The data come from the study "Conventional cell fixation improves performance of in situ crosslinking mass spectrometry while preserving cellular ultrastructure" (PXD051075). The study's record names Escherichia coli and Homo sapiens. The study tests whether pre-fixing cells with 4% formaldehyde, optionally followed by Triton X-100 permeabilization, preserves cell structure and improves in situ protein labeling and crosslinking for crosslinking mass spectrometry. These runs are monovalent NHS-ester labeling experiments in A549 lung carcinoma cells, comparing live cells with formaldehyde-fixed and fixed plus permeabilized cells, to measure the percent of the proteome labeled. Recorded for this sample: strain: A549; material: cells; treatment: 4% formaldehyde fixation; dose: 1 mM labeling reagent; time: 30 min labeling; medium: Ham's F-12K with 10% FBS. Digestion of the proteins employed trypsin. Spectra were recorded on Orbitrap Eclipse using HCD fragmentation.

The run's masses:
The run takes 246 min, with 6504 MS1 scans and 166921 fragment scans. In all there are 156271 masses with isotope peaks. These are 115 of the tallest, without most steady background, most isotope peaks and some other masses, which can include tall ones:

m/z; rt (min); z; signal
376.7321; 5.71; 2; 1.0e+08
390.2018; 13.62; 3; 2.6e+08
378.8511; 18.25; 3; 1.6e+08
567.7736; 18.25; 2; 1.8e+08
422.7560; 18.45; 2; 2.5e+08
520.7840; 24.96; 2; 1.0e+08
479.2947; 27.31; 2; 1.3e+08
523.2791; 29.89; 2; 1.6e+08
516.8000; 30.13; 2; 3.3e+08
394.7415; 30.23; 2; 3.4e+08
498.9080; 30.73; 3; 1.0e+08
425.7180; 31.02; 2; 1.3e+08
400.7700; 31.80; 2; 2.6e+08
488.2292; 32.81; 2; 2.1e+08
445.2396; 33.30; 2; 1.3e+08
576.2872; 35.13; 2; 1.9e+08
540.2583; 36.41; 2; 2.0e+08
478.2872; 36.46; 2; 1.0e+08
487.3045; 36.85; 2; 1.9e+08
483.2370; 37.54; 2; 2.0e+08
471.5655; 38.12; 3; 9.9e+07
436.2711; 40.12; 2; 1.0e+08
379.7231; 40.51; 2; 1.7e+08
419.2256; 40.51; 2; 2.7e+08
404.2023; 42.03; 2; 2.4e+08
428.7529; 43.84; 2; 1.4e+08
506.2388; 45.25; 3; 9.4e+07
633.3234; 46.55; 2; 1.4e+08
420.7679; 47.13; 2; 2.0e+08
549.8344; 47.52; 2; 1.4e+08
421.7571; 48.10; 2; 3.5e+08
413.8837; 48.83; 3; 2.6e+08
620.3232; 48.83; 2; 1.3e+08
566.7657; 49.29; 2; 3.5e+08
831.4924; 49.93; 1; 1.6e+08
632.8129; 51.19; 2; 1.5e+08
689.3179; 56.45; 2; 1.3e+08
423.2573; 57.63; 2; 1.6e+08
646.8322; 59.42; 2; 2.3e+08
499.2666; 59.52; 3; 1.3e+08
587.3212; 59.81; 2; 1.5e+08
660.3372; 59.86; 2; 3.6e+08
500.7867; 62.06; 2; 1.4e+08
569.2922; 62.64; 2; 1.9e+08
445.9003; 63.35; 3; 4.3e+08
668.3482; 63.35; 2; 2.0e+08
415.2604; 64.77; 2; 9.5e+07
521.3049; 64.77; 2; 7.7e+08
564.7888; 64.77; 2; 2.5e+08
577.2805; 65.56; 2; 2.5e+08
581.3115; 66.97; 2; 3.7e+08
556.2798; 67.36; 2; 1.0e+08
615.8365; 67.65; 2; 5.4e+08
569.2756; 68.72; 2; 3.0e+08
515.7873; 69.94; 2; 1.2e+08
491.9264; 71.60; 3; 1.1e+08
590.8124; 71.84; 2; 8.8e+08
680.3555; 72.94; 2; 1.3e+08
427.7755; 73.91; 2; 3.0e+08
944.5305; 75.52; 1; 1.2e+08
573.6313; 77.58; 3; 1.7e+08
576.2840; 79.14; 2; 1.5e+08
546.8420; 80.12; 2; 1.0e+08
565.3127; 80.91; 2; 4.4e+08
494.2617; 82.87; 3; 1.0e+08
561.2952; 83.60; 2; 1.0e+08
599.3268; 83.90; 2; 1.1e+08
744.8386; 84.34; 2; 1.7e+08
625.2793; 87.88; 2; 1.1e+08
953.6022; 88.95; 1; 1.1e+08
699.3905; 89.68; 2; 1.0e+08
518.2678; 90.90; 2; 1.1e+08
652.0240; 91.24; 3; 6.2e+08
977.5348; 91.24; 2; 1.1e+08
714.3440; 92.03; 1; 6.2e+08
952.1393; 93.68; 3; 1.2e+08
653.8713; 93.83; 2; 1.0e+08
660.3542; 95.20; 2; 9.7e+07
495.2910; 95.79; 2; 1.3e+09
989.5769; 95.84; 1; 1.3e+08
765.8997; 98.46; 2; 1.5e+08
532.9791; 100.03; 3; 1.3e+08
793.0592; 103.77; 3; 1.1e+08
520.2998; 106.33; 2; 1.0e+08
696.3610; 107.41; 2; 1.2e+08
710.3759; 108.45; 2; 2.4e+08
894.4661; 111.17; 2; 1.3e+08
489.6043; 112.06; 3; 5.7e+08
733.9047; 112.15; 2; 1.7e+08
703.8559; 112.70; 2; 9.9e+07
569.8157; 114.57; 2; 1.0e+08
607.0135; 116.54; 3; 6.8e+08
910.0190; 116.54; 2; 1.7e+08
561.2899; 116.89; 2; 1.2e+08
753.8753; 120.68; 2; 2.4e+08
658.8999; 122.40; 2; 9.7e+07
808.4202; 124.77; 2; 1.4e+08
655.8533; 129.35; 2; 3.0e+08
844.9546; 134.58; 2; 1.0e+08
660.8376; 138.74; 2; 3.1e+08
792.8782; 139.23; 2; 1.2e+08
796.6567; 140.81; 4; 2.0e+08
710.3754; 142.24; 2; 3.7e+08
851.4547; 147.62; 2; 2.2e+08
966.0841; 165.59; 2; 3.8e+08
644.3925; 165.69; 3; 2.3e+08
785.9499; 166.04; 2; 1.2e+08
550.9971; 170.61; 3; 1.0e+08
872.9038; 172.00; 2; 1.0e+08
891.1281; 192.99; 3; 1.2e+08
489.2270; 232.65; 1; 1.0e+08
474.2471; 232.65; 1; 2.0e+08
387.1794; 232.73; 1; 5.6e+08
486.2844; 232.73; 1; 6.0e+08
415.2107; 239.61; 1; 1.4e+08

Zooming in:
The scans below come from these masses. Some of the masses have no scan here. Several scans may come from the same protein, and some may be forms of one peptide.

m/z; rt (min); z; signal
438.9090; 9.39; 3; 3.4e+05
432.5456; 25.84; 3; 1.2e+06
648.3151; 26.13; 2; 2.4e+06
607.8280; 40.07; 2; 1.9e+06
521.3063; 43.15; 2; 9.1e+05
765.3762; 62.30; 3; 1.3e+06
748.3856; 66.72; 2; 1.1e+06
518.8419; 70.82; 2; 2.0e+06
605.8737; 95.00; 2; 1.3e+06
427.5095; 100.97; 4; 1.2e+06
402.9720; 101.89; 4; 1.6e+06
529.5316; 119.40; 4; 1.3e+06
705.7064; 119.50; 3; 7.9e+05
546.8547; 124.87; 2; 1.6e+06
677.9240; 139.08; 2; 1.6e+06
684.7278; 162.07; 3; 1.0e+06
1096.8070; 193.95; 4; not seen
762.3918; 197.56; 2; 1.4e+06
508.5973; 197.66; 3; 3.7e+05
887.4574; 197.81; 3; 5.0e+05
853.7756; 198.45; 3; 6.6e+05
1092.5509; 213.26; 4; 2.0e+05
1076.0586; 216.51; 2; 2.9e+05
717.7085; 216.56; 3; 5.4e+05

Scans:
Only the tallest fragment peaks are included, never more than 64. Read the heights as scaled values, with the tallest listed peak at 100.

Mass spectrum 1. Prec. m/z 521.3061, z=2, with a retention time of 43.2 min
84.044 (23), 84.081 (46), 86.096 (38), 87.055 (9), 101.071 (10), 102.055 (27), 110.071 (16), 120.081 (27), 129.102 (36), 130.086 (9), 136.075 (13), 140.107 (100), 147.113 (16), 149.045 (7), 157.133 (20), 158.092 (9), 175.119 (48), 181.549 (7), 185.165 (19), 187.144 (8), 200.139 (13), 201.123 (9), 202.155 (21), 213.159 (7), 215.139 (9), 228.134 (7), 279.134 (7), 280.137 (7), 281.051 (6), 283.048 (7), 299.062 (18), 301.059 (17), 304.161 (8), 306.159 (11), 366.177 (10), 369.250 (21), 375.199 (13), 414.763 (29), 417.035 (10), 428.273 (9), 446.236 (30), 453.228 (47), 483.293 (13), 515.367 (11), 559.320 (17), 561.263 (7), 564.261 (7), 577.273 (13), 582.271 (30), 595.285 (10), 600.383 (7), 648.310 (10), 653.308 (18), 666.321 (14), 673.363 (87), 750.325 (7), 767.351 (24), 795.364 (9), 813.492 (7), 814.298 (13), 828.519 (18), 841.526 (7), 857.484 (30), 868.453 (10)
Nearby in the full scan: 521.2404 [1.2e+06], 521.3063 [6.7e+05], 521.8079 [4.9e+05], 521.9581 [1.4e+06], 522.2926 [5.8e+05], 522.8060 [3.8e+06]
Peptide: K(prop)K(prop)NIAAER
Reliability: 85%
Also possible: other (15%)
Protein: Structural maintenance of chromosomes protein 1A (SMC1A, Q14683) (or a close relative)
Labelled peaks: y1 at 175.119, y2 at 304.161, y3 at 375.199, y4 at 446.236, y5 at 559.320, y6 at 673.363, y7 at 857.484, b2 at 369.250, b3 at 483.293, y1-17 at 158.092, a1 at 157.133, imm E-18 at 84.044, imm L/I at 86.096, imm N at 87.055, imm E at 102.055

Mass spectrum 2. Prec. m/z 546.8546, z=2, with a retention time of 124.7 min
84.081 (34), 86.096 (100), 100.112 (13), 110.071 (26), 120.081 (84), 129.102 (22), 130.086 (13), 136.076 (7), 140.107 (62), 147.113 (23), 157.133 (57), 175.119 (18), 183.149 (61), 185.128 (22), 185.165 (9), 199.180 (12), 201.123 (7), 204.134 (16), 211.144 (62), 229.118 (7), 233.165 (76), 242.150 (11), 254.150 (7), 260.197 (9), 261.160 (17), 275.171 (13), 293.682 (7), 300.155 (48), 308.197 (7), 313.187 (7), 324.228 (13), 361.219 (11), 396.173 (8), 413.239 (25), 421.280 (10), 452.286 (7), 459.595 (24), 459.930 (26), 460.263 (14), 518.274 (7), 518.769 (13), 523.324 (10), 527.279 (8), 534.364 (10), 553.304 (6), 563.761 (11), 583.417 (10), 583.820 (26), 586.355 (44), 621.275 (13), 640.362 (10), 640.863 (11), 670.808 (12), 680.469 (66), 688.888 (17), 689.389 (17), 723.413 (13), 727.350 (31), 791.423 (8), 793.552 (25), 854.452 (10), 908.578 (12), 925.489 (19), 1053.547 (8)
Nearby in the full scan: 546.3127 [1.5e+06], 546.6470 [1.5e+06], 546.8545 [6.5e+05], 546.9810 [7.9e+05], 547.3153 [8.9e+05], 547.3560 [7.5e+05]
Peptide: K(prop)DLPPLLLK
Reliability: 90%
Protein: RNA cytidine acetyltransferase (NAT10, Q9H0A0)
Labelled peaks: y1 at 147.113, y2 at 260.197, y5 at 583.417, y6 at 680.469, y7 at 793.552, y8 at 908.578, b2 at 300.155, b3 at 413.239, y1-18 at 129.102, y1-17 at 130.086, a1 at 157.133, int(LPP) at 308.197, int(PLL) at 324.228, int(LPPL) at 421.280, int(PPLLL) at 534.364, imm K-17 at 84.081, imm L/I at 86.096

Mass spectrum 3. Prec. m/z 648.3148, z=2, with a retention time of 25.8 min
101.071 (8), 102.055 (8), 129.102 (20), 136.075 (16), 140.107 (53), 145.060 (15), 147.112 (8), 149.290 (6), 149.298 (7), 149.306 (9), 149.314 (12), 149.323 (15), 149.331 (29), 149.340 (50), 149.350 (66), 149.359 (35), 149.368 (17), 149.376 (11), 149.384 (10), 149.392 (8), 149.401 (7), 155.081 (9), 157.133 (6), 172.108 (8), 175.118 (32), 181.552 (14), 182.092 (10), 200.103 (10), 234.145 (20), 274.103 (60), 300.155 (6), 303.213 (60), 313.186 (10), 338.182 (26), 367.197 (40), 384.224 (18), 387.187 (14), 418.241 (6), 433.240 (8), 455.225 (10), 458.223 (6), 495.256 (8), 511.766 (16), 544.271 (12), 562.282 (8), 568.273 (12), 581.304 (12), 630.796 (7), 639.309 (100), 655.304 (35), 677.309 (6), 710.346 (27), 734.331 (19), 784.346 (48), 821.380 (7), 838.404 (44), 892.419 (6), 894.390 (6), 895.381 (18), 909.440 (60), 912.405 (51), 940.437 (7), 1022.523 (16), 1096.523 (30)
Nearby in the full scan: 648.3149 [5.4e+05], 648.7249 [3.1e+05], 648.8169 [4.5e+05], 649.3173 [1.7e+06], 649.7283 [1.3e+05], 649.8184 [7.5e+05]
Peptide: SGELAQEYDKR
Reliability: 99%
Protein: Structural maintenance of chromosomes protein 1A (SMC1A, Q14683)
Labelled peaks: y1 at 175.118, y2 at 303.213, y3 at 418.241, y4 at 581.304, y5 at 710.346, y6 at 838.404, y7 at 909.440, y7^2 at 455.225, y8 at 1022.523, y8^2 at 511.766, b2 at 145.060, b3 at 274.103, b4 at 387.187, b5 at 458.223, y6-17 at 821.380, y7-17 at 892.419, b6-18 at 568.273, p-18^2 at 639.309, int(GEL) at 300.155, int(LAQ) at 313.186, imm Q at 101.071, imm E at 102.055, imm Y at 136.075

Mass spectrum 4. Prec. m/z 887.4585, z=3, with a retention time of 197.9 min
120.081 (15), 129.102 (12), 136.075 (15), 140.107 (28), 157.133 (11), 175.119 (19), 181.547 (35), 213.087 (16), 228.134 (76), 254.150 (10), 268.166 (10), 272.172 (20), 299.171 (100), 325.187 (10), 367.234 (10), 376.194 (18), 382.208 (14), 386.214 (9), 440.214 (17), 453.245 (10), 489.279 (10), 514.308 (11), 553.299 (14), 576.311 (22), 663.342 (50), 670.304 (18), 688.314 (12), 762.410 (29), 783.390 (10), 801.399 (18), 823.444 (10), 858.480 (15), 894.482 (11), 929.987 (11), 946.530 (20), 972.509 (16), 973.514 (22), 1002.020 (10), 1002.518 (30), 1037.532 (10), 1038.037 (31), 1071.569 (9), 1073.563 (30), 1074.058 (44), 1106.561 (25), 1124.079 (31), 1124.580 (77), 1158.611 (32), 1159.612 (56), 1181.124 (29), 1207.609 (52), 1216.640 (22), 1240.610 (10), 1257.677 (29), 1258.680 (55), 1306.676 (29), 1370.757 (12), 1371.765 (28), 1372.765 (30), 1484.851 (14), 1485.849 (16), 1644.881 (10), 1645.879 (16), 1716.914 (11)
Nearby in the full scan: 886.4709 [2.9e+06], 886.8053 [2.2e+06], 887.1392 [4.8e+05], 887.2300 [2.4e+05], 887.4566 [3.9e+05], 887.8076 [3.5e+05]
Peptide: ETESQLLPDVGAIVTC(cam)K(prop)VSSINSR selected as M+1
Reliability: 90%
Protein: Exosome complex component CSL4 (EXOSC1, Q9Y3B2)
Labelled peaks: y1 at 175.119, y3 at 376.194, y4 at 489.279, y5 at 576.311, y6 at 663.342, y7 at 762.410, y8 at 946.530, y9 at 1106.561, y10 at 1207.609, y11 at 1306.676, y17^2 at 929.987, b6 at 688.314, b7 at 801.399, b12 at 1240.610, b2-18 at 213.087, b6-18 at 670.304, b7-18 at 783.390, int(VGA) at 228.134, int(PDVGA) at 440.214, int(PDVGAI) at 553.299

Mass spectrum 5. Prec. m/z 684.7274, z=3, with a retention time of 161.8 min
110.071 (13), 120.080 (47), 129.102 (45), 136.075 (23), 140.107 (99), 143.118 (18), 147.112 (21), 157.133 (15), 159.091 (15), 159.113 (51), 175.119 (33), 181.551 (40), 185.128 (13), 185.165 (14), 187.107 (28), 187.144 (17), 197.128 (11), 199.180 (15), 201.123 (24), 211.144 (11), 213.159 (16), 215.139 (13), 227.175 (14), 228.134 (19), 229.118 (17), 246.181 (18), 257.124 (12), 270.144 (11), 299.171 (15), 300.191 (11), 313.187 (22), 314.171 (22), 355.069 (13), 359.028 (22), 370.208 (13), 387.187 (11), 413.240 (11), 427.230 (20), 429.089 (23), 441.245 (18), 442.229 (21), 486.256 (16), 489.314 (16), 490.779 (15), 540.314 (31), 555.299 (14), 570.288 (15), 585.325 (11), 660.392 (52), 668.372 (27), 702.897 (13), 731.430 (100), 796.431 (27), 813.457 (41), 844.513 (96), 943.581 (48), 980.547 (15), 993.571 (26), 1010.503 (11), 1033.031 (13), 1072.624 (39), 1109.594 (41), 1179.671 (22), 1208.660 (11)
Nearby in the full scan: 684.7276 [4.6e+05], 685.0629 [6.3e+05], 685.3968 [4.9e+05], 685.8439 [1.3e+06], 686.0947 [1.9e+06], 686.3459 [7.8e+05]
Peptide: VAGAQIQGAK(prop)EVLASDLVVK
Reliability: 90%
Protein: NAD(P) transhydrogenase, mitochondrial (NNT, Q13423)
Labelled peaks: y1 at 147.112, y2 at 246.181, y6 at 660.392, y7 at 731.430, y8 at 844.513, y9 at 943.581, y10 at 1072.624, b3 at 228.134, b4 at 299.171, b5 at 427.230, b6 at 540.314, b7 at 668.372, b9 at 796.431, b10 at 980.547, b10^2 at 490.779, b11 at 1109.594, b11^2 at 555.299, b12 at 1208.660, y1-18 at 129.102, a2 at 143.118, int(GAQ) at 257.124, int(AQI) at 313.187, int(QIQ) at 370.208, int(LASD) at 387.187, int(K(prop)EV) at 413.240, int(AQIQ) at 441.245, int(GAK(prop)E) at 442.229

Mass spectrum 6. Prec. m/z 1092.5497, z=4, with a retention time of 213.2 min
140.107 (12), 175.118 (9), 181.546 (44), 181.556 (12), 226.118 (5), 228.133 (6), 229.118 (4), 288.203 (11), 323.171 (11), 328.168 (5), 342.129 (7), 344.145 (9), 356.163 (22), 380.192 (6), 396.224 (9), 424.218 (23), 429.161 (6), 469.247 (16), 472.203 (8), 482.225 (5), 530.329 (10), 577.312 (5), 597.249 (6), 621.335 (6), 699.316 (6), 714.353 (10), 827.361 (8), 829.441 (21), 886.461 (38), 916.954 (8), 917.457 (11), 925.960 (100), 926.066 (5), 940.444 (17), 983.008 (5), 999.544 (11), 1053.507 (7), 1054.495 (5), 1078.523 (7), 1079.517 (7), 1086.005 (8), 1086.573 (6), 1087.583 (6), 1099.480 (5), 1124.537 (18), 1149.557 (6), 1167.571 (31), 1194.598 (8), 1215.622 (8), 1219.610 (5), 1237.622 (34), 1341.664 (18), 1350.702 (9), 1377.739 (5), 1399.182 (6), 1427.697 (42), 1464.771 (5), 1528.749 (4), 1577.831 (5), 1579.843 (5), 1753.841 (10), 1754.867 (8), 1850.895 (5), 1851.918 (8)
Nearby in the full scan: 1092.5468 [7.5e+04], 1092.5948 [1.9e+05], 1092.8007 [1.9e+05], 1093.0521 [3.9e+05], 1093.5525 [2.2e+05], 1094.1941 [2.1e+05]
Peptide: C(pyrocam)LVIDDQLNILPISSHVATMEALPPQTPDESLGPSDLELR
Reliability: 40%
Also possible: other (60%)
Protein: RNA cytidine acetyltransferase (NAT10, Q9H0A0), if the peptide is right
Labelled peaks: y1 at 175.118, y2 at 288.203, y4 at 530.329, y7 at 829.441, y8 at 886.461, y9 at 999.544, y10 at 1086.573, y11 at 1215.622, y13 at 1427.697, y13^2 at 714.353, y14 at 1528.749, y17^2 at 925.960, b3 at 356.163, b4 at 469.247, b7 at 827.361, b8 at 940.444, b9 at 1054.495, b10 at 1167.571, b14 at 1577.831, y17-18^2 at 916.954, b10-18 at 1149.557, a3 at 328.168, int(PQ) at 226.118, int(LN) at 228.133, int(ID) at 229.118, int(PPQ) at 323.171, int(PDE) at 342.129, int(IDD) at 344.145, int(PPQT) at 424.218, int(PDES) at 429.161, int(IDDQ) at 472.203, int(PISSHV) at 621.335, y17-18^2 iso1 at 917.457, y10 iso1 at 1087.583

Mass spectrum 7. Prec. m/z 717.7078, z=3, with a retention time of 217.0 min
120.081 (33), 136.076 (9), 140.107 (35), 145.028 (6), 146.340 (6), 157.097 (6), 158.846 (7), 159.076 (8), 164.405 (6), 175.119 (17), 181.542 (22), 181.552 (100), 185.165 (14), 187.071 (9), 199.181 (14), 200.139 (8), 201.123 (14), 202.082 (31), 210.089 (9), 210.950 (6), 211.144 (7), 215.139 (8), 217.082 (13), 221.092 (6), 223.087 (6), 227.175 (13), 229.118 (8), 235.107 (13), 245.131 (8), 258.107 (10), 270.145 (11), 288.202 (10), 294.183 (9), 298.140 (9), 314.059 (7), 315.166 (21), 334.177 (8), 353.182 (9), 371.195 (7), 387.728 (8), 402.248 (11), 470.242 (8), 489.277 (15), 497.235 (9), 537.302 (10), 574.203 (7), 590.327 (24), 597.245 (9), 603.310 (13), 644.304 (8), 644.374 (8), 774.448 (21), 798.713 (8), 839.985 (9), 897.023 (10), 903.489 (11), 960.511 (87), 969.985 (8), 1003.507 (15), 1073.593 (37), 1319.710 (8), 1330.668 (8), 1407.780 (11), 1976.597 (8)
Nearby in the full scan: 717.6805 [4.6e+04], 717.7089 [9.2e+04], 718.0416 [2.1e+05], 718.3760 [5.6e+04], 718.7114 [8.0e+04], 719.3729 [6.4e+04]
Peptide: SNLMDAISFVLGEK(prop)TSNLR
Reliability: 90%
Protein: Structural maintenance of chromosomes protein 1A (SMC1A, Q14683)
Labelled peaks: y1 at 175.119, y2 at 288.202, y3 at 402.248, y4 at 489.277, y5 at 590.327, y6 at 774.448, y6^2 at 387.728, y7 at 903.489, y8 at 960.511, y9 at 1073.593, y9^2 at 537.302, b2 at 202.082, b3 at 315.166, b3-17 at 298.140, int(SFV) at 334.177, int(GEK(prop)-18) at 353.182, int(GEK(prop)) at 371.195, imm F at 120.081

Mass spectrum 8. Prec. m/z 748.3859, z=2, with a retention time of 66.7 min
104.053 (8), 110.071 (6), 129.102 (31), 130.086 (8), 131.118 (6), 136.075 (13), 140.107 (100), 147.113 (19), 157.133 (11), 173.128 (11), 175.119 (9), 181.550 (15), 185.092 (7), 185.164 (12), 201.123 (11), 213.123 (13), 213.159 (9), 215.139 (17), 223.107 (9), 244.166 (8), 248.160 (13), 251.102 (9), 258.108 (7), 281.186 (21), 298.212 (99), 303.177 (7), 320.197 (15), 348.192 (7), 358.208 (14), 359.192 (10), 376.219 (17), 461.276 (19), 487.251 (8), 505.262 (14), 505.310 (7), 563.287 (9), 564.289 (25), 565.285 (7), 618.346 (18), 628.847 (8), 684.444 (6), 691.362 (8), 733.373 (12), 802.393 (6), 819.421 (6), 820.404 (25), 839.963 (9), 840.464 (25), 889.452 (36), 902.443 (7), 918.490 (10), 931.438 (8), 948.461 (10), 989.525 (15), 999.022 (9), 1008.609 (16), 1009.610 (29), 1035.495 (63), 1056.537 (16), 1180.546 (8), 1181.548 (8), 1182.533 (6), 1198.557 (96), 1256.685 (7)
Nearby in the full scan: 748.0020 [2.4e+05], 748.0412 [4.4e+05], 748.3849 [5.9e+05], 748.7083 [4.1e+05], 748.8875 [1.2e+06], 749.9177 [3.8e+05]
Peptide: LK(prop)YSQSDLEQTK
Reliability: 90%
Protein: Structural maintenance of chromosomes protein 1A (SMC1A, Q14683)
Labelled peaks: y1 at 147.113, y2 at 248.160, y3 at 376.219, y4 at 505.262, y5 at 618.346, y6 at 733.373, y7 at 820.404, y8 at 948.461, y9 at 1035.495, y10 at 1198.557, b2 at 298.212, b3 at 461.276, y1-18 at 129.102, y1-17 at 130.086, y3-18 at 358.208, y3-17 at 359.192, y4-18 at 487.251, y7-18 at 802.393, y8-17 at 931.438, y10-18 at 1180.546, b2-17 at 281.186, int(YS-28) at 223.107, int(YS) at 251.102, int(EQ) at 258.108, int(K(prop)Y-28) at 320.197, int(K(prop)Y) at 348.192, imm Y at 136.075, y10-18 iso1 at 1181.548

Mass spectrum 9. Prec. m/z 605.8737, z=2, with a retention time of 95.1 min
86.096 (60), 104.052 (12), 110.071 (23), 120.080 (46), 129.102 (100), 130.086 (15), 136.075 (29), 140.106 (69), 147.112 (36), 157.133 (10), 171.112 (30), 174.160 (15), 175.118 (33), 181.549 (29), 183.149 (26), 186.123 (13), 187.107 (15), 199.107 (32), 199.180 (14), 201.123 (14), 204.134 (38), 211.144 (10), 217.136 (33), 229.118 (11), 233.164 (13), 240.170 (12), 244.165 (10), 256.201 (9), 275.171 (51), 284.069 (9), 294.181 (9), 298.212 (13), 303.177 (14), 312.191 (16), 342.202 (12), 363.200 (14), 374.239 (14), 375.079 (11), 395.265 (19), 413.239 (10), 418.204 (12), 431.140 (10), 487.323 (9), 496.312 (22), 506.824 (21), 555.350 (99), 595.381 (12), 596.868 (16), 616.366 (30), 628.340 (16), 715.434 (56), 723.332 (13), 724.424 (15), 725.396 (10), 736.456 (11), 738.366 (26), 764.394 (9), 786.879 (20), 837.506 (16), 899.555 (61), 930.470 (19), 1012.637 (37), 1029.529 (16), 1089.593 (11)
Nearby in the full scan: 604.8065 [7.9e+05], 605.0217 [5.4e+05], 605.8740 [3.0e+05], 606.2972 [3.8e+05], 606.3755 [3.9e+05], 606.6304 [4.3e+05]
Peptide: TPIK(prop)VELVAGK
Reliability: 90%
Protein: CDGSH iron-sulfur domain-containing protein 3, mitochondrial (CISD3, P0C7P0)
Labelled peaks: y1 at 147.112, y2 at 204.134, y3 at 275.171, y4 at 374.239, y5 at 487.323, y5^2 at 244.165, y6 at 616.366, y7 at 715.434, y8 at 899.555, y9 at 1012.637, y9^2 at 506.824, y10^2 at 555.350, b2 at 199.107, b3 at 312.191, b4 at 496.312, b5 at 595.381, b6 at 724.424, b7 at 837.506, y1-18 at 129.102, y1-17 at 130.086, y2-18 at 186.123, y2-17 at 187.107, b3-18 at 294.181, a2 at 171.112, p-18^2 at 596.868, int(PI-28) at 183.149, int(VE-28) at 201.123, int(PI) at 211.144, int(VE) at 229.118, int(IK(prop)) at 298.212, int(VEL) at 342.202, int(PIK(prop)) at 395.265, int(K(prop)VE) at 413.239, int(PIK(prop)VEL) at 736.456, imm L/I at 86.096

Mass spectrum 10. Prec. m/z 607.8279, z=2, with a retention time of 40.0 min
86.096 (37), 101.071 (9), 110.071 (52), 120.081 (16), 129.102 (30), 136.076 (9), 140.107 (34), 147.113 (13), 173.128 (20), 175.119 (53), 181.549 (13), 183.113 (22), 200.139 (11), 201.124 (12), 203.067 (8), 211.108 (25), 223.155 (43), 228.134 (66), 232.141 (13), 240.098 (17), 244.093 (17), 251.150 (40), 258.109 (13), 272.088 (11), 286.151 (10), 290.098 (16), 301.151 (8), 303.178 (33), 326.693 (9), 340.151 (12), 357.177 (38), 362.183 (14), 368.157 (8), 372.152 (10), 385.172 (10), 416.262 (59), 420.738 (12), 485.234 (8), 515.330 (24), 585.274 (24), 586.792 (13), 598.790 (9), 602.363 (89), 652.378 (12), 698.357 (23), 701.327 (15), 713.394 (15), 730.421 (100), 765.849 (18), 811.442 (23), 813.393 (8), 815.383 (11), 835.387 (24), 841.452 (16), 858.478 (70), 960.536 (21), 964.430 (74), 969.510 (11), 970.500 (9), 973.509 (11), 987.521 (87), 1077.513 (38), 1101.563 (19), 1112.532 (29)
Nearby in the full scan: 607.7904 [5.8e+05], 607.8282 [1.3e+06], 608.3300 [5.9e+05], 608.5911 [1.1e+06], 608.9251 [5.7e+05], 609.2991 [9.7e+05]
Peptide: LNEQQSVLQR
Reliability: 99%
Protein: Structural maintenance of chromosomes protein 1A (SMC1A, Q14683)
Labelled peaks: y1 at 175.119, y2 at 303.178, y3 at 416.262, y4 at 515.330, y5 at 602.363, y6 at 730.421, y7 at 858.478, y8 at 987.521, y9 at 1101.563, b2 at 228.134, b3 at 357.177, b4 at 485.234, y2-17 at 286.151, y6-17 at 713.394, y7-17 at 841.452, y7-18^2 at 420.738, y8-18 at 969.510, y8-17 at 970.500, b2-17 at 211.108, b3-17 at 340.151, a2 at 200.139, int(EQ-18) at 240.098, int(NE) at 244.093, int(EQ) at 258.109, int(NEQ) at 372.152, imm L/I at 86.096, imm Q at 101.071

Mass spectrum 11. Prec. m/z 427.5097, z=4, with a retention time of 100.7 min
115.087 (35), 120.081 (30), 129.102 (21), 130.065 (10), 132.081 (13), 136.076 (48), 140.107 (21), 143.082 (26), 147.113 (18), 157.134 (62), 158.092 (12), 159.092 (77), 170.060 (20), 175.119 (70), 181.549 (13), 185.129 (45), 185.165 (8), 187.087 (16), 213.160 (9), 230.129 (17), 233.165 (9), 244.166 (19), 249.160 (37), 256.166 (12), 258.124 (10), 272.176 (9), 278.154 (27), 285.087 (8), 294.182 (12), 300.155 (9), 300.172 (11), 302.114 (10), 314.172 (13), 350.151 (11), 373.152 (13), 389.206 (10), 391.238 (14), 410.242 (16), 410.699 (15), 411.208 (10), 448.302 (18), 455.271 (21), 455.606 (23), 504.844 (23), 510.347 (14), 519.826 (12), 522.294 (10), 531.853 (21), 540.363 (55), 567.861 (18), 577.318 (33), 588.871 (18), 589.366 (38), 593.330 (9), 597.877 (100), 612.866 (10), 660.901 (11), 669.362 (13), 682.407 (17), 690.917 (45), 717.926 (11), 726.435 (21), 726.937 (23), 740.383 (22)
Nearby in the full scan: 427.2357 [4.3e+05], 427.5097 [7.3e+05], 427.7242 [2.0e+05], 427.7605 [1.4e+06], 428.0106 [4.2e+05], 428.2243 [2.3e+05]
Peptide: LAAAWDALIVRPVRR
Reliability: 99%
Protein: ADP-dependent glucokinase (ADPGK, Q9BRR6)
Labelled peaks: y1 at 175.119, y7^2 at 448.302, y8^2 at 504.844, y9^2 at 540.363, y10^2 at 597.877, y11^2 at 690.917, y12^2 at 726.435, b2 at 185.129, b3 at 256.166, y1-17 at 158.092, y9-17^2 at 531.853, y10-18^2 at 588.871, y10-17^2 at 589.366, y11-17^2 at 682.407, y12-17^2 at 717.926, a2 at 157.134, int(AA-28) at 115.087, int(AA) at 143.082, int(IV-28) at 185.165, int(IV) at 213.160, int(AW-28) at 230.129, int(AW) at 258.124, int(DAL) at 300.155, int(WD) at 302.114, int(AWD) at 373.152, imm W at 159.092, y12^2 iso1 at 726.937

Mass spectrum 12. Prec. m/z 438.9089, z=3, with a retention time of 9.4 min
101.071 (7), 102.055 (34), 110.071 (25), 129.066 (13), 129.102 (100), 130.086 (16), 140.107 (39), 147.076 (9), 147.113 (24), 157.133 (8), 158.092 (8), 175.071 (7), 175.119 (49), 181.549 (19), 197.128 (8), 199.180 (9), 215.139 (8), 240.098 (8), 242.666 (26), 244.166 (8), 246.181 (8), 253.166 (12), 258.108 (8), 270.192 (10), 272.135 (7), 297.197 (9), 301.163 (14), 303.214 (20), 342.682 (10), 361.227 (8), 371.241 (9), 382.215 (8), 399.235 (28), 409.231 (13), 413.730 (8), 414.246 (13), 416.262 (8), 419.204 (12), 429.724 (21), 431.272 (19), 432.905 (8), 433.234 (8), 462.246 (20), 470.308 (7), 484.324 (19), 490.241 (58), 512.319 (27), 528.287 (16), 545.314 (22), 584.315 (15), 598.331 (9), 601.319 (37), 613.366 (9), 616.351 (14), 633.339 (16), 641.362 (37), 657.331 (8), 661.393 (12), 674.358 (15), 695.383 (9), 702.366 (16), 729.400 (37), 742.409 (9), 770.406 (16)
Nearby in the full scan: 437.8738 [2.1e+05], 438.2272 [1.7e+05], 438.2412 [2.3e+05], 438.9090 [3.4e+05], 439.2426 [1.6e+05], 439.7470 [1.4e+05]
Peptide: LREIEENQKR
Reliability: 99%
Protein: Structural maintenance of chromosomes protein 1A (SMC1A, Q14683)
Labelled peaks: y1 at 175.119, y2 at 303.214, y3 at 431.272, y4 at 545.314, y5 at 674.358, y9^2 at 601.319, b2 at 270.192, b3 at 399.235, b4 at 512.319, b5 at 641.362, b6 at 770.406, y1-17 at 158.092, y3-17 at 414.246, y4-17 at 528.287, y5-17 at 657.331, b2-17 at 253.166, a3 at 371.241, a4 at 484.324, a5 at 613.366, a6 at 742.409, p-18^3 at 432.905, p-17^3 at 433.234, imm Q at 101.071, imm E at 102.055

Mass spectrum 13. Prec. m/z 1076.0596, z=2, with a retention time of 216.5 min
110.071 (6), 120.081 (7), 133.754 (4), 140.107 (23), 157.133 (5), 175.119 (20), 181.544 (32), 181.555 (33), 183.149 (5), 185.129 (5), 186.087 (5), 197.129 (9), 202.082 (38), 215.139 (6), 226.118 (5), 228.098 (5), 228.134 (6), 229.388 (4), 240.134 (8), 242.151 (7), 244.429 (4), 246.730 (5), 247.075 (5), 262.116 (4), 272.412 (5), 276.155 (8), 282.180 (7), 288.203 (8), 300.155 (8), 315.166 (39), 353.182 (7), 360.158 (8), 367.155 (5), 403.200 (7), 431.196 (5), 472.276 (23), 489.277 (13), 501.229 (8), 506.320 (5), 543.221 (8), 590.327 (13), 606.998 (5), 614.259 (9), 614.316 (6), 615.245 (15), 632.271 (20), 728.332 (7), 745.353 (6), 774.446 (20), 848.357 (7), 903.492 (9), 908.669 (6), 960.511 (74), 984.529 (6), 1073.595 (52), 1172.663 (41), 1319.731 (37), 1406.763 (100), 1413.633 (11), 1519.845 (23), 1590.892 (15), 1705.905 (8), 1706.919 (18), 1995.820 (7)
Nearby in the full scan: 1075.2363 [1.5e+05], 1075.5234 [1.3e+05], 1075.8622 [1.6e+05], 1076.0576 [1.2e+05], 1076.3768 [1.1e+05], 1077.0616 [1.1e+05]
Same neutral mass as scan 7, in a different charge state. Shared peaks include scan 7's y1, y2, y4, y5, y6, y7, y8 and y9.
Peptide: SNLMDAISFVLGEK(prop)TSNLR
Reliability: 90%
Protein: Structural maintenance of chromosomes protein 1A (SMC1A, Q14683)
Labelled peaks: y1 at 175.119, y2 at 288.203, y4 at 489.277, y5 at 590.327, y6 at 774.446, y7 at 903.492, y8 at 960.511, y9 at 1073.595, y10 at 1172.663, y11 at 1319.731, y12 at 1406.763, y13 at 1519.845, y14 at 1590.892, y15 at 1705.905, b2 at 202.082, b3 at 315.166, b6 at 632.271, b7 at 745.353, b5-18 at 543.221, b6-18 at 614.259, b6-17 at 615.245, b7-17 at 728.332, int(AI-28) at 157.133, int(AI) at 185.129, int(NL) at 228.134, int(MD) at 247.075, int(DAI) at 300.155, int(LMD) at 360.158, int(LMDA) at 431.196, imm F at 120.081

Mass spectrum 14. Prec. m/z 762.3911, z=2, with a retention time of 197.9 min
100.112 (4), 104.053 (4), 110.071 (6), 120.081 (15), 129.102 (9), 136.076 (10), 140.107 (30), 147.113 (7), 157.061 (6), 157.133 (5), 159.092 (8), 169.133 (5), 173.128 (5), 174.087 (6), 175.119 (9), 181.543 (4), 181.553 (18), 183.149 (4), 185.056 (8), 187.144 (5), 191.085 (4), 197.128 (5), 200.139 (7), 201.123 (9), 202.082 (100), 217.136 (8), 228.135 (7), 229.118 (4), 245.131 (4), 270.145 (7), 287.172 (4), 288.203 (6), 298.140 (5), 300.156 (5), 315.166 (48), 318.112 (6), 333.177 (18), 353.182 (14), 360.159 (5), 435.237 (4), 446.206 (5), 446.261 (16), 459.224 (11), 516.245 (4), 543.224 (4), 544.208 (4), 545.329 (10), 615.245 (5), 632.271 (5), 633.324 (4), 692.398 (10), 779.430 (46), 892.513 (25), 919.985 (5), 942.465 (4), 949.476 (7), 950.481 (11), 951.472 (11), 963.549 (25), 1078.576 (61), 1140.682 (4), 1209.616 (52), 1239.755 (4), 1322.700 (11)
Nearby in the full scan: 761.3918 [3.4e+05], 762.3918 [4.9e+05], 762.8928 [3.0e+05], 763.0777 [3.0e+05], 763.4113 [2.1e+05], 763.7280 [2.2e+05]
Compared with scan 7, the neutral mass is about 627.33 Da lighter. The peaks in common include scan 7's b2 and b3. Shifted by that mass: that scan's y6 to 147.113 (y1 here), y8 to 333.177 (y3 here), y9 to 446.261 (y4 here).
Peptide: SNLMDAISFVLGEK
Reliability: 99%
Protein: Structural maintenance of chromosomes protein 1A (SMC1A, Q14683)
Labelled peaks: y1 at 147.113, y3 at 333.177, y4 at 446.261, y5 at 545.329, y6 at 692.398, y7 at 779.430, y8 at 892.513, y9 at 963.549, y10 at 1078.576, y11 at 1209.616, y12 at 1322.700, b2 at 202.082, b3 at 315.166, b4 at 446.206, b6 at 632.271, y1-18 at 129.102, b2-17 at 185.056, b3-17 at 298.140, b5-18 at 543.224, b5-17 at 544.208, b6-17 at 615.245, a2 at 174.087, a3 at 287.172, int(IS-28) at 173.128, int(NL-28) at 200.139, int(IS) at 201.123, int(LM-28) at 217.136, int(NL) at 228.135, int(LM) at 245.131, int(DAI) at 300.156, int(MDA) at 318.112, int(LMD) at 360.159, imm M at 104.053, imm F at 120.081

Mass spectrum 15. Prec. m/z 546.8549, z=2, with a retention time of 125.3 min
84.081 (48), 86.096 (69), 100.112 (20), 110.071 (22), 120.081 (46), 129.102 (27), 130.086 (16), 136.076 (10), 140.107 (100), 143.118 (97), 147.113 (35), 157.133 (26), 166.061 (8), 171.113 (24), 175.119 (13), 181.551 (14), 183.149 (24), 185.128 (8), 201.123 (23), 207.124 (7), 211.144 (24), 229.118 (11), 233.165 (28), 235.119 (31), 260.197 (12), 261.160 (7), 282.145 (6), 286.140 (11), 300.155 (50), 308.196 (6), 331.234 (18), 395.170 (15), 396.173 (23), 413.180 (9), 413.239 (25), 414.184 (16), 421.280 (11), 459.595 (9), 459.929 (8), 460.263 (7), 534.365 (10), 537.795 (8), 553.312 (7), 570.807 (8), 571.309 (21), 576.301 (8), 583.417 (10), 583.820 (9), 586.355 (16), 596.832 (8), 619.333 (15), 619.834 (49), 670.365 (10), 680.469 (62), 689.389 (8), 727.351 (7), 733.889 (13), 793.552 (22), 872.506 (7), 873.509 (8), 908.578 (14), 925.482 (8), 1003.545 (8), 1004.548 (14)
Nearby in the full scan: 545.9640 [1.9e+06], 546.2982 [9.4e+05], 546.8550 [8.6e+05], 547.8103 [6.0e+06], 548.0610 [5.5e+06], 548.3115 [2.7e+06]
Same precursor as scan 2. The peaks in common include scan 2's b2, b3, y1, y2, y5, y6, y7 and y8.
Peptide: K(prop)DLPPLLLK
Reliability: 85%
Also possible: other (15%)
Protein: RNA cytidine acetyltransferase (NAT10, Q9H0A0)
Labelled peaks: y1 at 147.113, y2 at 260.197, y5 at 583.417, y6 at 680.469, y7 at 793.552, y8 at 908.578, b2 at 300.155, b3 at 413.239, y1-18 at 129.102, y1-17 at 130.086, b2-18 at 282.145, a1 at 157.133, int(LPP) at 308.196, int(LPPL) at 421.280, int(PPLLL) at 534.365, imm K-17 at 84.081, imm L/I at 86.096

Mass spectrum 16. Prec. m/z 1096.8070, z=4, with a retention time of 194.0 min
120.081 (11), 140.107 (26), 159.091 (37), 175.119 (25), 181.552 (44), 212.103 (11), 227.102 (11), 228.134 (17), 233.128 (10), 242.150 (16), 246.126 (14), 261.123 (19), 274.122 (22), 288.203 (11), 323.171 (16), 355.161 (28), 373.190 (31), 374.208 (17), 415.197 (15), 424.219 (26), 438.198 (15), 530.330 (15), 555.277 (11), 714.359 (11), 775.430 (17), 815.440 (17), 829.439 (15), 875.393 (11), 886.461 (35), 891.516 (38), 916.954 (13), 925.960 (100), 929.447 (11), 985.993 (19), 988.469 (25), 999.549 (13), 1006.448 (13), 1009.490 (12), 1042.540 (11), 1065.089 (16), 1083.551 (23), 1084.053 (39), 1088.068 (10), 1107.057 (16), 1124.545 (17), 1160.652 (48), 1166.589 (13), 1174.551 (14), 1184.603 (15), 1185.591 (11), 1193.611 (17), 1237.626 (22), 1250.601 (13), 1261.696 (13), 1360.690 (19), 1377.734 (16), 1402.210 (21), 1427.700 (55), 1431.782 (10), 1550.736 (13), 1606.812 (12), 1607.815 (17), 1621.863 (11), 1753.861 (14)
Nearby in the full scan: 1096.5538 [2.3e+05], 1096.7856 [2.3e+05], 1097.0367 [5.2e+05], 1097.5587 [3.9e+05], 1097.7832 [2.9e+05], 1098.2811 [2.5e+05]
Peptide: C(cam)LVIDDQLNILPISSHVATMEALPPQTPDESLGPSDLELR
Reliability: 90%
Protein: RNA cytidine acetyltransferase (NAT10, Q9H0A0)
Labelled peaks: y1 at 175.119, y2 at 288.203, y4 at 530.330, y7 at 829.439, y8 at 886.461, y9 at 999.549, y13 at 1427.700, y13^2 at 714.359, y16 at 1753.861, y17^2 at 925.960, b2 at 274.122, b3 at 373.190, b10 at 1184.603, y17-18^2 at 916.954, b10-18 at 1166.589, a2 at 246.126, int(PPQ) at 323.171, int(PPQT) at 424.219
Probable second peptide in the scan: VQADEQFGIWLDSSSPEQTVPYLWSEETPATPIGQAIHR (4+), giving b2 at 228.134, b8 at 875.393, y8 at 891.516, b9 at 988.469, y11 at 1160.652, b10 at 1174.551, y12 at 1261.696, y15 at 1606.812

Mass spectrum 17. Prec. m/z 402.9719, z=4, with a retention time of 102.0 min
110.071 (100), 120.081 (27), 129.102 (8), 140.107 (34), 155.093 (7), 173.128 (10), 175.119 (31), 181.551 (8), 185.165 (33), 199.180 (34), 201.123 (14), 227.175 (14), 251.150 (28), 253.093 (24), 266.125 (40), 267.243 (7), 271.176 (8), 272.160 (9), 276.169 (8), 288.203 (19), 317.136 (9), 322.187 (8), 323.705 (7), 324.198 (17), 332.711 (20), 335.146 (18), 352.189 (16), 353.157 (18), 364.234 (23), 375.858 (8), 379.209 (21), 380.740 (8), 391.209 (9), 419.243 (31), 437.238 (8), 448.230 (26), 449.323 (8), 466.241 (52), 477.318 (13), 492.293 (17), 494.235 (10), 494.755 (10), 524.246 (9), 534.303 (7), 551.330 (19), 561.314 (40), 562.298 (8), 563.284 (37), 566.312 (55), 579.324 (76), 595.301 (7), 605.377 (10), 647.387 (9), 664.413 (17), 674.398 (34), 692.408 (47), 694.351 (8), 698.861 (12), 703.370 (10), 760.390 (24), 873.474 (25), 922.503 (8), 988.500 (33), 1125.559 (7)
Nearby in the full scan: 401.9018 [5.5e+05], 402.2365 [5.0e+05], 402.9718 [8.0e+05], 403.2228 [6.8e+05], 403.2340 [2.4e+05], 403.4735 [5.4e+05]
Peptide: VISK(prop)HDLGHFMLR
Reliability: 90%
Protein: Flavin reductase (NADPH) (BLVRB, P30043)
Labelled peaks: y1 at 175.119, y2 at 288.203, y3 at 419.243, y4 at 566.312, y5 at 703.370, y5^2 at 352.189, y6 at 760.390, y7 at 873.474, y7^2 at 437.238, y8 at 988.500, y8^2 at 494.755, y9 at 1125.559, y9^2 at 563.284, y9^3 at 375.858, y11^2 at 698.861, y11^3 at 466.241, y2-17 at 271.176, a2 at 185.165, int(IS-28) at 173.128, int(IS) at 201.123, int(HD) at 253.093, int(SK(prop)) at 272.160, int(K(prop)H) at 322.187, int(SK(prop)HD) at 524.246, imm H at 110.071, imm F at 120.081

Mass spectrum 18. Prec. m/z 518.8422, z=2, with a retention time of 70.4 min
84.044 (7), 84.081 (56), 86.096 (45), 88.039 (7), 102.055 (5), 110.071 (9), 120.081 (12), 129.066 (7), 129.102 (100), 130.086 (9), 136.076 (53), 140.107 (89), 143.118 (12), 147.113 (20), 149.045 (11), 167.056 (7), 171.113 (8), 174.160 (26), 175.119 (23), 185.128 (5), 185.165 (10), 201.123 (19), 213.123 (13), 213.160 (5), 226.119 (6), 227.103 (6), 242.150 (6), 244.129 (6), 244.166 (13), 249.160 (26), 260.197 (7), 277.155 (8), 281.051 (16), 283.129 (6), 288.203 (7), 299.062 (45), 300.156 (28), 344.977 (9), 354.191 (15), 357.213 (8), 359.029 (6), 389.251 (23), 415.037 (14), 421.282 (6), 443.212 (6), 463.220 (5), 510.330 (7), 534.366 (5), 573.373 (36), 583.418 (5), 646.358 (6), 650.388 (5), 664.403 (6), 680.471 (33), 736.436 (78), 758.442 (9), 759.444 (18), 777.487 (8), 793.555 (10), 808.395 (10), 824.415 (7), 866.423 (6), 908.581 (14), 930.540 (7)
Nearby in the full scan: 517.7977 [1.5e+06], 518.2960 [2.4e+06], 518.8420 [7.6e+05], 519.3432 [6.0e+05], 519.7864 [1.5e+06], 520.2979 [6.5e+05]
Against scan 2, this peptide measures about 56.02 Da lighter. Shared peaks include that scan's y1, y2, y5, y6, y7 and y8. Moved by the same mass: that scan's b2 to 244.129, b3 to 357.213.
Peptide: KDLPPLLLK
Reliability: 99%
Protein: RNA cytidine acetyltransferase (NAT10, Q9H0A0)
Labelled peaks: y1 at 147.113, y2 at 260.197, y5 at 583.418, y6 at 680.471, y7 at 793.555, y8 at 908.581, b2 at 244.129, b3 at 357.213, b6 at 664.403, b7 at 777.487, b7^2 at 389.251, y1-18 at 129.102, y1-17 at 130.086, b2-18 at 226.119, b2-17 at 227.103, p-17^2 at 510.330, imm K-17 at 84.081, imm L/I at 86.096, imm D at 88.039

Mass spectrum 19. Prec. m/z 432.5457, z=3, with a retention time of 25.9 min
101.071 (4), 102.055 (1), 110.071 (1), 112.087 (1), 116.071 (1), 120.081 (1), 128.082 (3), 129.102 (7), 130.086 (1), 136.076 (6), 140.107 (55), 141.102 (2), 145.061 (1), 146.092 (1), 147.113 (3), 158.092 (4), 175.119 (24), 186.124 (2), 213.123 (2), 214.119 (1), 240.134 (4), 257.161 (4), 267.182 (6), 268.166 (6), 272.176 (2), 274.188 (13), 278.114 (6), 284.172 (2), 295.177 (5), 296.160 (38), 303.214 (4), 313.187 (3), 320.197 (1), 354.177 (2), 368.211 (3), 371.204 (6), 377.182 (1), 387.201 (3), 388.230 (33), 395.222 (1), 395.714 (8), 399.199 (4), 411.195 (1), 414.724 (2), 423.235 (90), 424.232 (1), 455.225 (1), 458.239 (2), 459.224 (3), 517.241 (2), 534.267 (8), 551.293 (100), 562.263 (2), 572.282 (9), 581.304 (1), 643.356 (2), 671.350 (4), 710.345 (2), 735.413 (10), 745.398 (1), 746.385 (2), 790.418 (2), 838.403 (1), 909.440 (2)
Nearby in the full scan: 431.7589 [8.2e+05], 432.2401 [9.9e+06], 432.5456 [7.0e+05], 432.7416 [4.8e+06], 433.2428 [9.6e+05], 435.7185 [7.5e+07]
The same neutral mass as scan 3, in a different charge state and at about the same time. Shared peaks include scan 3's b2, y1, y2, y4, y5, y6, y7 and y7^2.
Peptide: SGELAQEYDKR
Reliability: 90%
Protein: Structural maintenance of chromosomes protein 1A (SMC1A, Q14683)
Labelled peaks: y1 at 175.119, y2 at 303.214, y4 at 581.304, y5 at 710.345, y6 at 838.403, y7 at 909.440, y7^2 at 455.225, b2 at 145.061, y1-17 at 158.092, y6-17^2 at 411.195, imm Q at 101.071, imm E at 102.055, imm R-17 at 112.087, imm Y at 136.076

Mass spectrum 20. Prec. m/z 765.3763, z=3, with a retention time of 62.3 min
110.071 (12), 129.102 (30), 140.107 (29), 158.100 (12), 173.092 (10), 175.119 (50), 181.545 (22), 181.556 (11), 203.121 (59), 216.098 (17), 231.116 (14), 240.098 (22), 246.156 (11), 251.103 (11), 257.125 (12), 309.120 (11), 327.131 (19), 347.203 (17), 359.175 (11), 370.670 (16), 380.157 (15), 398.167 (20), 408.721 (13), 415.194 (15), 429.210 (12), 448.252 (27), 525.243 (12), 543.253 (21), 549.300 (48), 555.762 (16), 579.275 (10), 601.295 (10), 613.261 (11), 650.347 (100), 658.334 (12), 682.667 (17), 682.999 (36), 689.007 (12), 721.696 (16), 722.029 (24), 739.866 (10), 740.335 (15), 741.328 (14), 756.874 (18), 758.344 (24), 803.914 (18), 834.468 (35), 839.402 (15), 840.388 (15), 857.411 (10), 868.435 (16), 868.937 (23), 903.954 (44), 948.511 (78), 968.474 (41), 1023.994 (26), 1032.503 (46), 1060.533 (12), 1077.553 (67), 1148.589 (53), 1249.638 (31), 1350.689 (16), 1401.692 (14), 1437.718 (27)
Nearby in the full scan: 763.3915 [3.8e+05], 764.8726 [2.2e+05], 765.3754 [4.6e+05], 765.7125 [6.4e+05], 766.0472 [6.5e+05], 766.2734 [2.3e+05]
Peptide: QQSAQSQVSTTAENK(prop)TTTTAR
Reliability: 90%
Protein: RNA cytidine acetyltransferase (NAT10, Q9H0A0)
Labelled peaks: y1 at 175.119, y2 at 246.156, y3 at 347.203, y4 at 448.252, y5 at 549.300, y6 at 650.347, y7 at 834.468, y8 at 948.511, y9 at 1077.553, y10 at 1148.589, y11 at 1249.638, y12 at 1350.689, y13 at 1437.718, b2 at 257.125, b4 at 415.194, b5 at 543.253, b7 at 758.344, b8 at 857.411, y9-17 at 1060.533, b2-17 at 240.098, b3-17 at 327.131, b4-17 at 398.167, b5-18 at 525.243, b6-17 at 613.261, b7-18 at 740.335, b8-18 at 839.402, b8-17 at 840.388, int(TA) at 173.092, int(QS) at 216.098

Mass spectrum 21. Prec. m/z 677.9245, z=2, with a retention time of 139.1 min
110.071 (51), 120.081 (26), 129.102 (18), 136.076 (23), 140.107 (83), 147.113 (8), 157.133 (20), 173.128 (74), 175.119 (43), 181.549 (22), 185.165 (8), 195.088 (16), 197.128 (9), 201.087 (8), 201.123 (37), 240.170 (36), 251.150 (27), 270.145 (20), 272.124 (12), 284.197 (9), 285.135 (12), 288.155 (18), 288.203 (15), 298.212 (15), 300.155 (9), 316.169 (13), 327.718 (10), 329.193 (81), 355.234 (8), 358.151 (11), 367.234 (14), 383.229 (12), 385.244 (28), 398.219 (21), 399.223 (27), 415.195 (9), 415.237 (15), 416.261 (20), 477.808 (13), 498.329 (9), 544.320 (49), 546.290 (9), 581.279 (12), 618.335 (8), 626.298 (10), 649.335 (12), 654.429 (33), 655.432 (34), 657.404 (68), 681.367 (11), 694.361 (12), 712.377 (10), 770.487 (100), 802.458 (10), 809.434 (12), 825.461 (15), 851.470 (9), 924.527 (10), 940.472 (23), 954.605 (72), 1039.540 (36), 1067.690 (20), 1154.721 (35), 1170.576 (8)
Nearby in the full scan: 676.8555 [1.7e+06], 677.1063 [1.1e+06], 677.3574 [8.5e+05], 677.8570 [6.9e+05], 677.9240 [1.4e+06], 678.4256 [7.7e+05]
Peptide: SLSLK(prop)LIQQLR
Reliability: 90%
Protein: RNA cytidine acetyltransferase (NAT10, Q9H0A0)
Labelled peaks: y1 at 175.119, y2 at 288.203, y3 at 416.261, y4 at 544.320, y5 at 657.404, y6 at 770.487, y7 at 954.605, y7^2 at 477.808, y8 at 1067.690, y9 at 1154.721, b2 at 201.123, b3 at 288.155, b3-18 at 270.145, b4-18 at 383.229, a2 at 173.128, int(LIQ) at 355.234, int(SLK(prop)-18) at 367.234, int(SLK(prop)) at 385.244, int(LSLK(prop)) at 498.329

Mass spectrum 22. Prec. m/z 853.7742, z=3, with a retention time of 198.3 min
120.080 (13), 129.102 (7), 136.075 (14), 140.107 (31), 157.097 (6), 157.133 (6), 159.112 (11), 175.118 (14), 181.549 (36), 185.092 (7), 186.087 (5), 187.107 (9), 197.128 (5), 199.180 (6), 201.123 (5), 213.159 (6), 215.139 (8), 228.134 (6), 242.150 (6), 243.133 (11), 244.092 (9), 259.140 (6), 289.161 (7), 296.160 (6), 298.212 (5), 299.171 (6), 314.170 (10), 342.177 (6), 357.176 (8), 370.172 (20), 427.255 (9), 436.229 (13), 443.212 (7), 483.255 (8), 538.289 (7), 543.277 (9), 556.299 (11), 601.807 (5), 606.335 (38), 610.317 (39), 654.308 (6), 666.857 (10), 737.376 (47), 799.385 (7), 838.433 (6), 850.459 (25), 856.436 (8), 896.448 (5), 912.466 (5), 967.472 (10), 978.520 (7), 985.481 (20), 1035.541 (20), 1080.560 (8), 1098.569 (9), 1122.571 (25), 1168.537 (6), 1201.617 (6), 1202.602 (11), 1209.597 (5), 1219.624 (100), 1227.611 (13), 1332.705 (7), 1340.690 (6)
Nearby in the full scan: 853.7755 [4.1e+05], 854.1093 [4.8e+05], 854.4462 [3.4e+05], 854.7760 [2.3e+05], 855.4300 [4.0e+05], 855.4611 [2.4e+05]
Peptide: SVDQLEK(prop)EIELPSGQLMGLFNR
Reliability: 90%
Protein: RNA cytidine acetyltransferase (NAT10, Q9H0A0)
Labelled peaks: y1 at 175.118, y2 at 289.161, y3 at 436.229, y5 at 606.335, y6 at 737.376, y7 at 850.459, y8 at 978.520, y9 at 1035.541, y10 at 1122.571, y11 at 1219.624, y11^2 at 610.317, y12 at 1332.705, y12^2 at 666.857, b2 at 187.107, b5 at 543.277, b7 at 856.436, b8 at 985.481, b9 at 1098.569, b10 at 1227.611, b11 at 1340.690, y11-18 at 1201.617, y11-17 at 1202.602, y11-17^2 at 601.807, b6-18 at 654.308, b7-18 at 838.433, b8-18 at 967.472, b9-18 at 1080.560, b10-18 at 1209.597, a2 at 159.112, int(PS-28) at 157.097, int(PS) at 185.092, int(GQ) at 186.087, int(LE-28) at 215.139, int(QL) at 242.150, int(LE) at 243.133, int(DQ) at 244.092, int(EK(prop)-18) at 296.160, int(GQL) at 299.171, int(EK(prop)) at 314.170, int(DQL) at 357.176, int(PSGQ) at 370.172, int(LEK(prop)) at 427.255, int(EK(prop)E) at 443.212, int(PSGQL) at 483.255, int(LEK(prop)E) at 556.299, imm F at 120.080

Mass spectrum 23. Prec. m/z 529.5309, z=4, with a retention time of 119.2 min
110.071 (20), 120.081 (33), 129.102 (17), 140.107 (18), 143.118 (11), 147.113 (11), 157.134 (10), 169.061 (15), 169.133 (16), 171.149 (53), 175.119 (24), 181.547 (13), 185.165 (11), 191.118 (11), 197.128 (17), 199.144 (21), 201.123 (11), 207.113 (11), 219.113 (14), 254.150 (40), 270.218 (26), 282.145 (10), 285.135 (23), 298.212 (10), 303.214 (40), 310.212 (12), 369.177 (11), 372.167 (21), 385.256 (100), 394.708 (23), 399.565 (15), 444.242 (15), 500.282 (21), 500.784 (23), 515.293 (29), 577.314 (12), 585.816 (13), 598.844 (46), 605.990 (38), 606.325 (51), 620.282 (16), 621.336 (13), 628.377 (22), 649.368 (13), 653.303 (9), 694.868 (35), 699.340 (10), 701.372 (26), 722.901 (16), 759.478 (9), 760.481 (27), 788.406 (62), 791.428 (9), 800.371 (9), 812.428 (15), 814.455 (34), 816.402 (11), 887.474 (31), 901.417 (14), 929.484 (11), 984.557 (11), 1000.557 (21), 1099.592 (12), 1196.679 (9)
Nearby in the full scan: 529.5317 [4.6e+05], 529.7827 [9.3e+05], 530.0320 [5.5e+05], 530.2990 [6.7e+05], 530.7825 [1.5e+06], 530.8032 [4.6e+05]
Peptide: EGISFHFTPVLVC(cam)KDPIR
Reliability: 99%
Protein: ADP-dependent glucokinase (ADPGK, Q9BRR6)
Labelled peaks: y1 at 175.119, y3 at 385.256, y4 at 500.282, y5 at 628.377, y6 at 788.406, y6^2 at 394.708, y7 at 887.474, y7^2 at 444.242, y8 at 1000.557, y8^2 at 500.784, y10 at 1196.679, y10^2 at 598.844, y10^3 at 399.565, y11^2 at 649.368, y12^2 at 722.901, y13^2 at 791.428, y15^3 at 605.990, b2-18 at 169.061, b3-18 at 282.145, b4-18 at 369.177, b6-18 at 653.303, b7-18 at 800.371, b8-18 at 901.417, int(PV-28) at 169.133, int(PV) at 197.128, int(IS) at 201.123, int(FH) at 285.135, int(PVL) at 310.212, int(SFH) at 372.167, imm H at 110.071, imm F at 120.081, y15^3 iso1 at 606.325
Probable second peptide in the scan: VVFAADGILWPDKR (3+), giving b2 at 199.144, y2 at 303.214, y4 at 515.293, y5 at 701.372, y6 at 814.455, y8 at 984.557, y9 at 1099.592

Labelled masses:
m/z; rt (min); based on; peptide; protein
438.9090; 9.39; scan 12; LREIEENQKR; SMC1A
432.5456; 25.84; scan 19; SGELAQEYDKR; SMC1A
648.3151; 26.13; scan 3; SGELAQEYDKR; SMC1A
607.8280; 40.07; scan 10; LNEQQSVLQR; SMC1A
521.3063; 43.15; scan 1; K(prop)K(prop)NIAAER; SMC1A (or a close relative)
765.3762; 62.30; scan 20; QQSAQSQVSTTAENK(prop)TTTTAR; NAT10
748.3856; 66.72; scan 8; LK(prop)YSQSDLEQTK; SMC1A
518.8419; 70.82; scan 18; KDLPPLLLK; NAT10
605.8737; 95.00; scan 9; TPIK(prop)VELVAGK; CISD3
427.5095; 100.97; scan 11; LAAAWDALIVRPVRR; ADPGK
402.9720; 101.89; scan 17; VISK(prop)HDLGHFMLR; BLVRB
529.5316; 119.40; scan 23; EGISFHFTPVLVC(cam)KDPIR; ADPGK
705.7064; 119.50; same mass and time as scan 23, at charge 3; EGISFHFTPVLVC(cam)KDPIR; ADPGK
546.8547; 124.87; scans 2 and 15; K(prop)DLPPLLLK; NAT10
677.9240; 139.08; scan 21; SLSLK(prop)LIQQLR; NAT10
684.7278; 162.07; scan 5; VAGAQIQGAK(prop)EVLASDLVVK; NNT
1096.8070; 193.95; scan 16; C(cam)LVIDDQLNILPISSHVATMEALPPQTPDESLGPSDLELR; NAT10
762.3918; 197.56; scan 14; SNLMDAISFVLGEK; SMC1A
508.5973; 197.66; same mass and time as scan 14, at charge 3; SNLMDAISFVLGEK; SMC1A
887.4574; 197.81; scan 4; ETESQLLPDVGAIVTC(cam)K(prop)VSSINSR selected as M+1; EXOSC1
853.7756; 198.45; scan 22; SVDQLEK(prop)EIELPSGQLMGLFNR; NAT10
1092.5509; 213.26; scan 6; C(pyrocam)LVIDDQLNILPISSHVATMEALPPQTPDESLGPSDLELR (only a guess); NAT10, if the peptide is right
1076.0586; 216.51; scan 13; SNLMDAISFVLGEK(prop)TSNLR; SMC1A
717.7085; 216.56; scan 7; SNLMDAISFVLGEK(prop)TSNLR; SMC1A

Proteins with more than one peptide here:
- Scans 1, 3, 7, 8, 10, 12, 13, 14 and 19: 7 peptides of Structural maintenance of chromosomes protein 1A (SMC1A, Q14683). These scans cover residues 39-57, 161-171, 189-196, 425-434, 712-723 and 1010-1019 of its 1233 residues. 1 of the peptides could also come from a close relative.
- Scans 2, 15, 16, 18, 20, 21 and 22: 5 peptides of RNA cytidine acetyltransferase (NAT10, Q9H0A0). These scans cover residues 197-236, 422-453, 689-697 and 876-897 of its 1025 residues. Scan 6 may belong here too.
- Scans 11 and 23: 2 peptides of ADP-dependent glucokinase (ADPGK, Q9BRR6). These scans cover residues 57-71 and 458-475 of its 497 residues.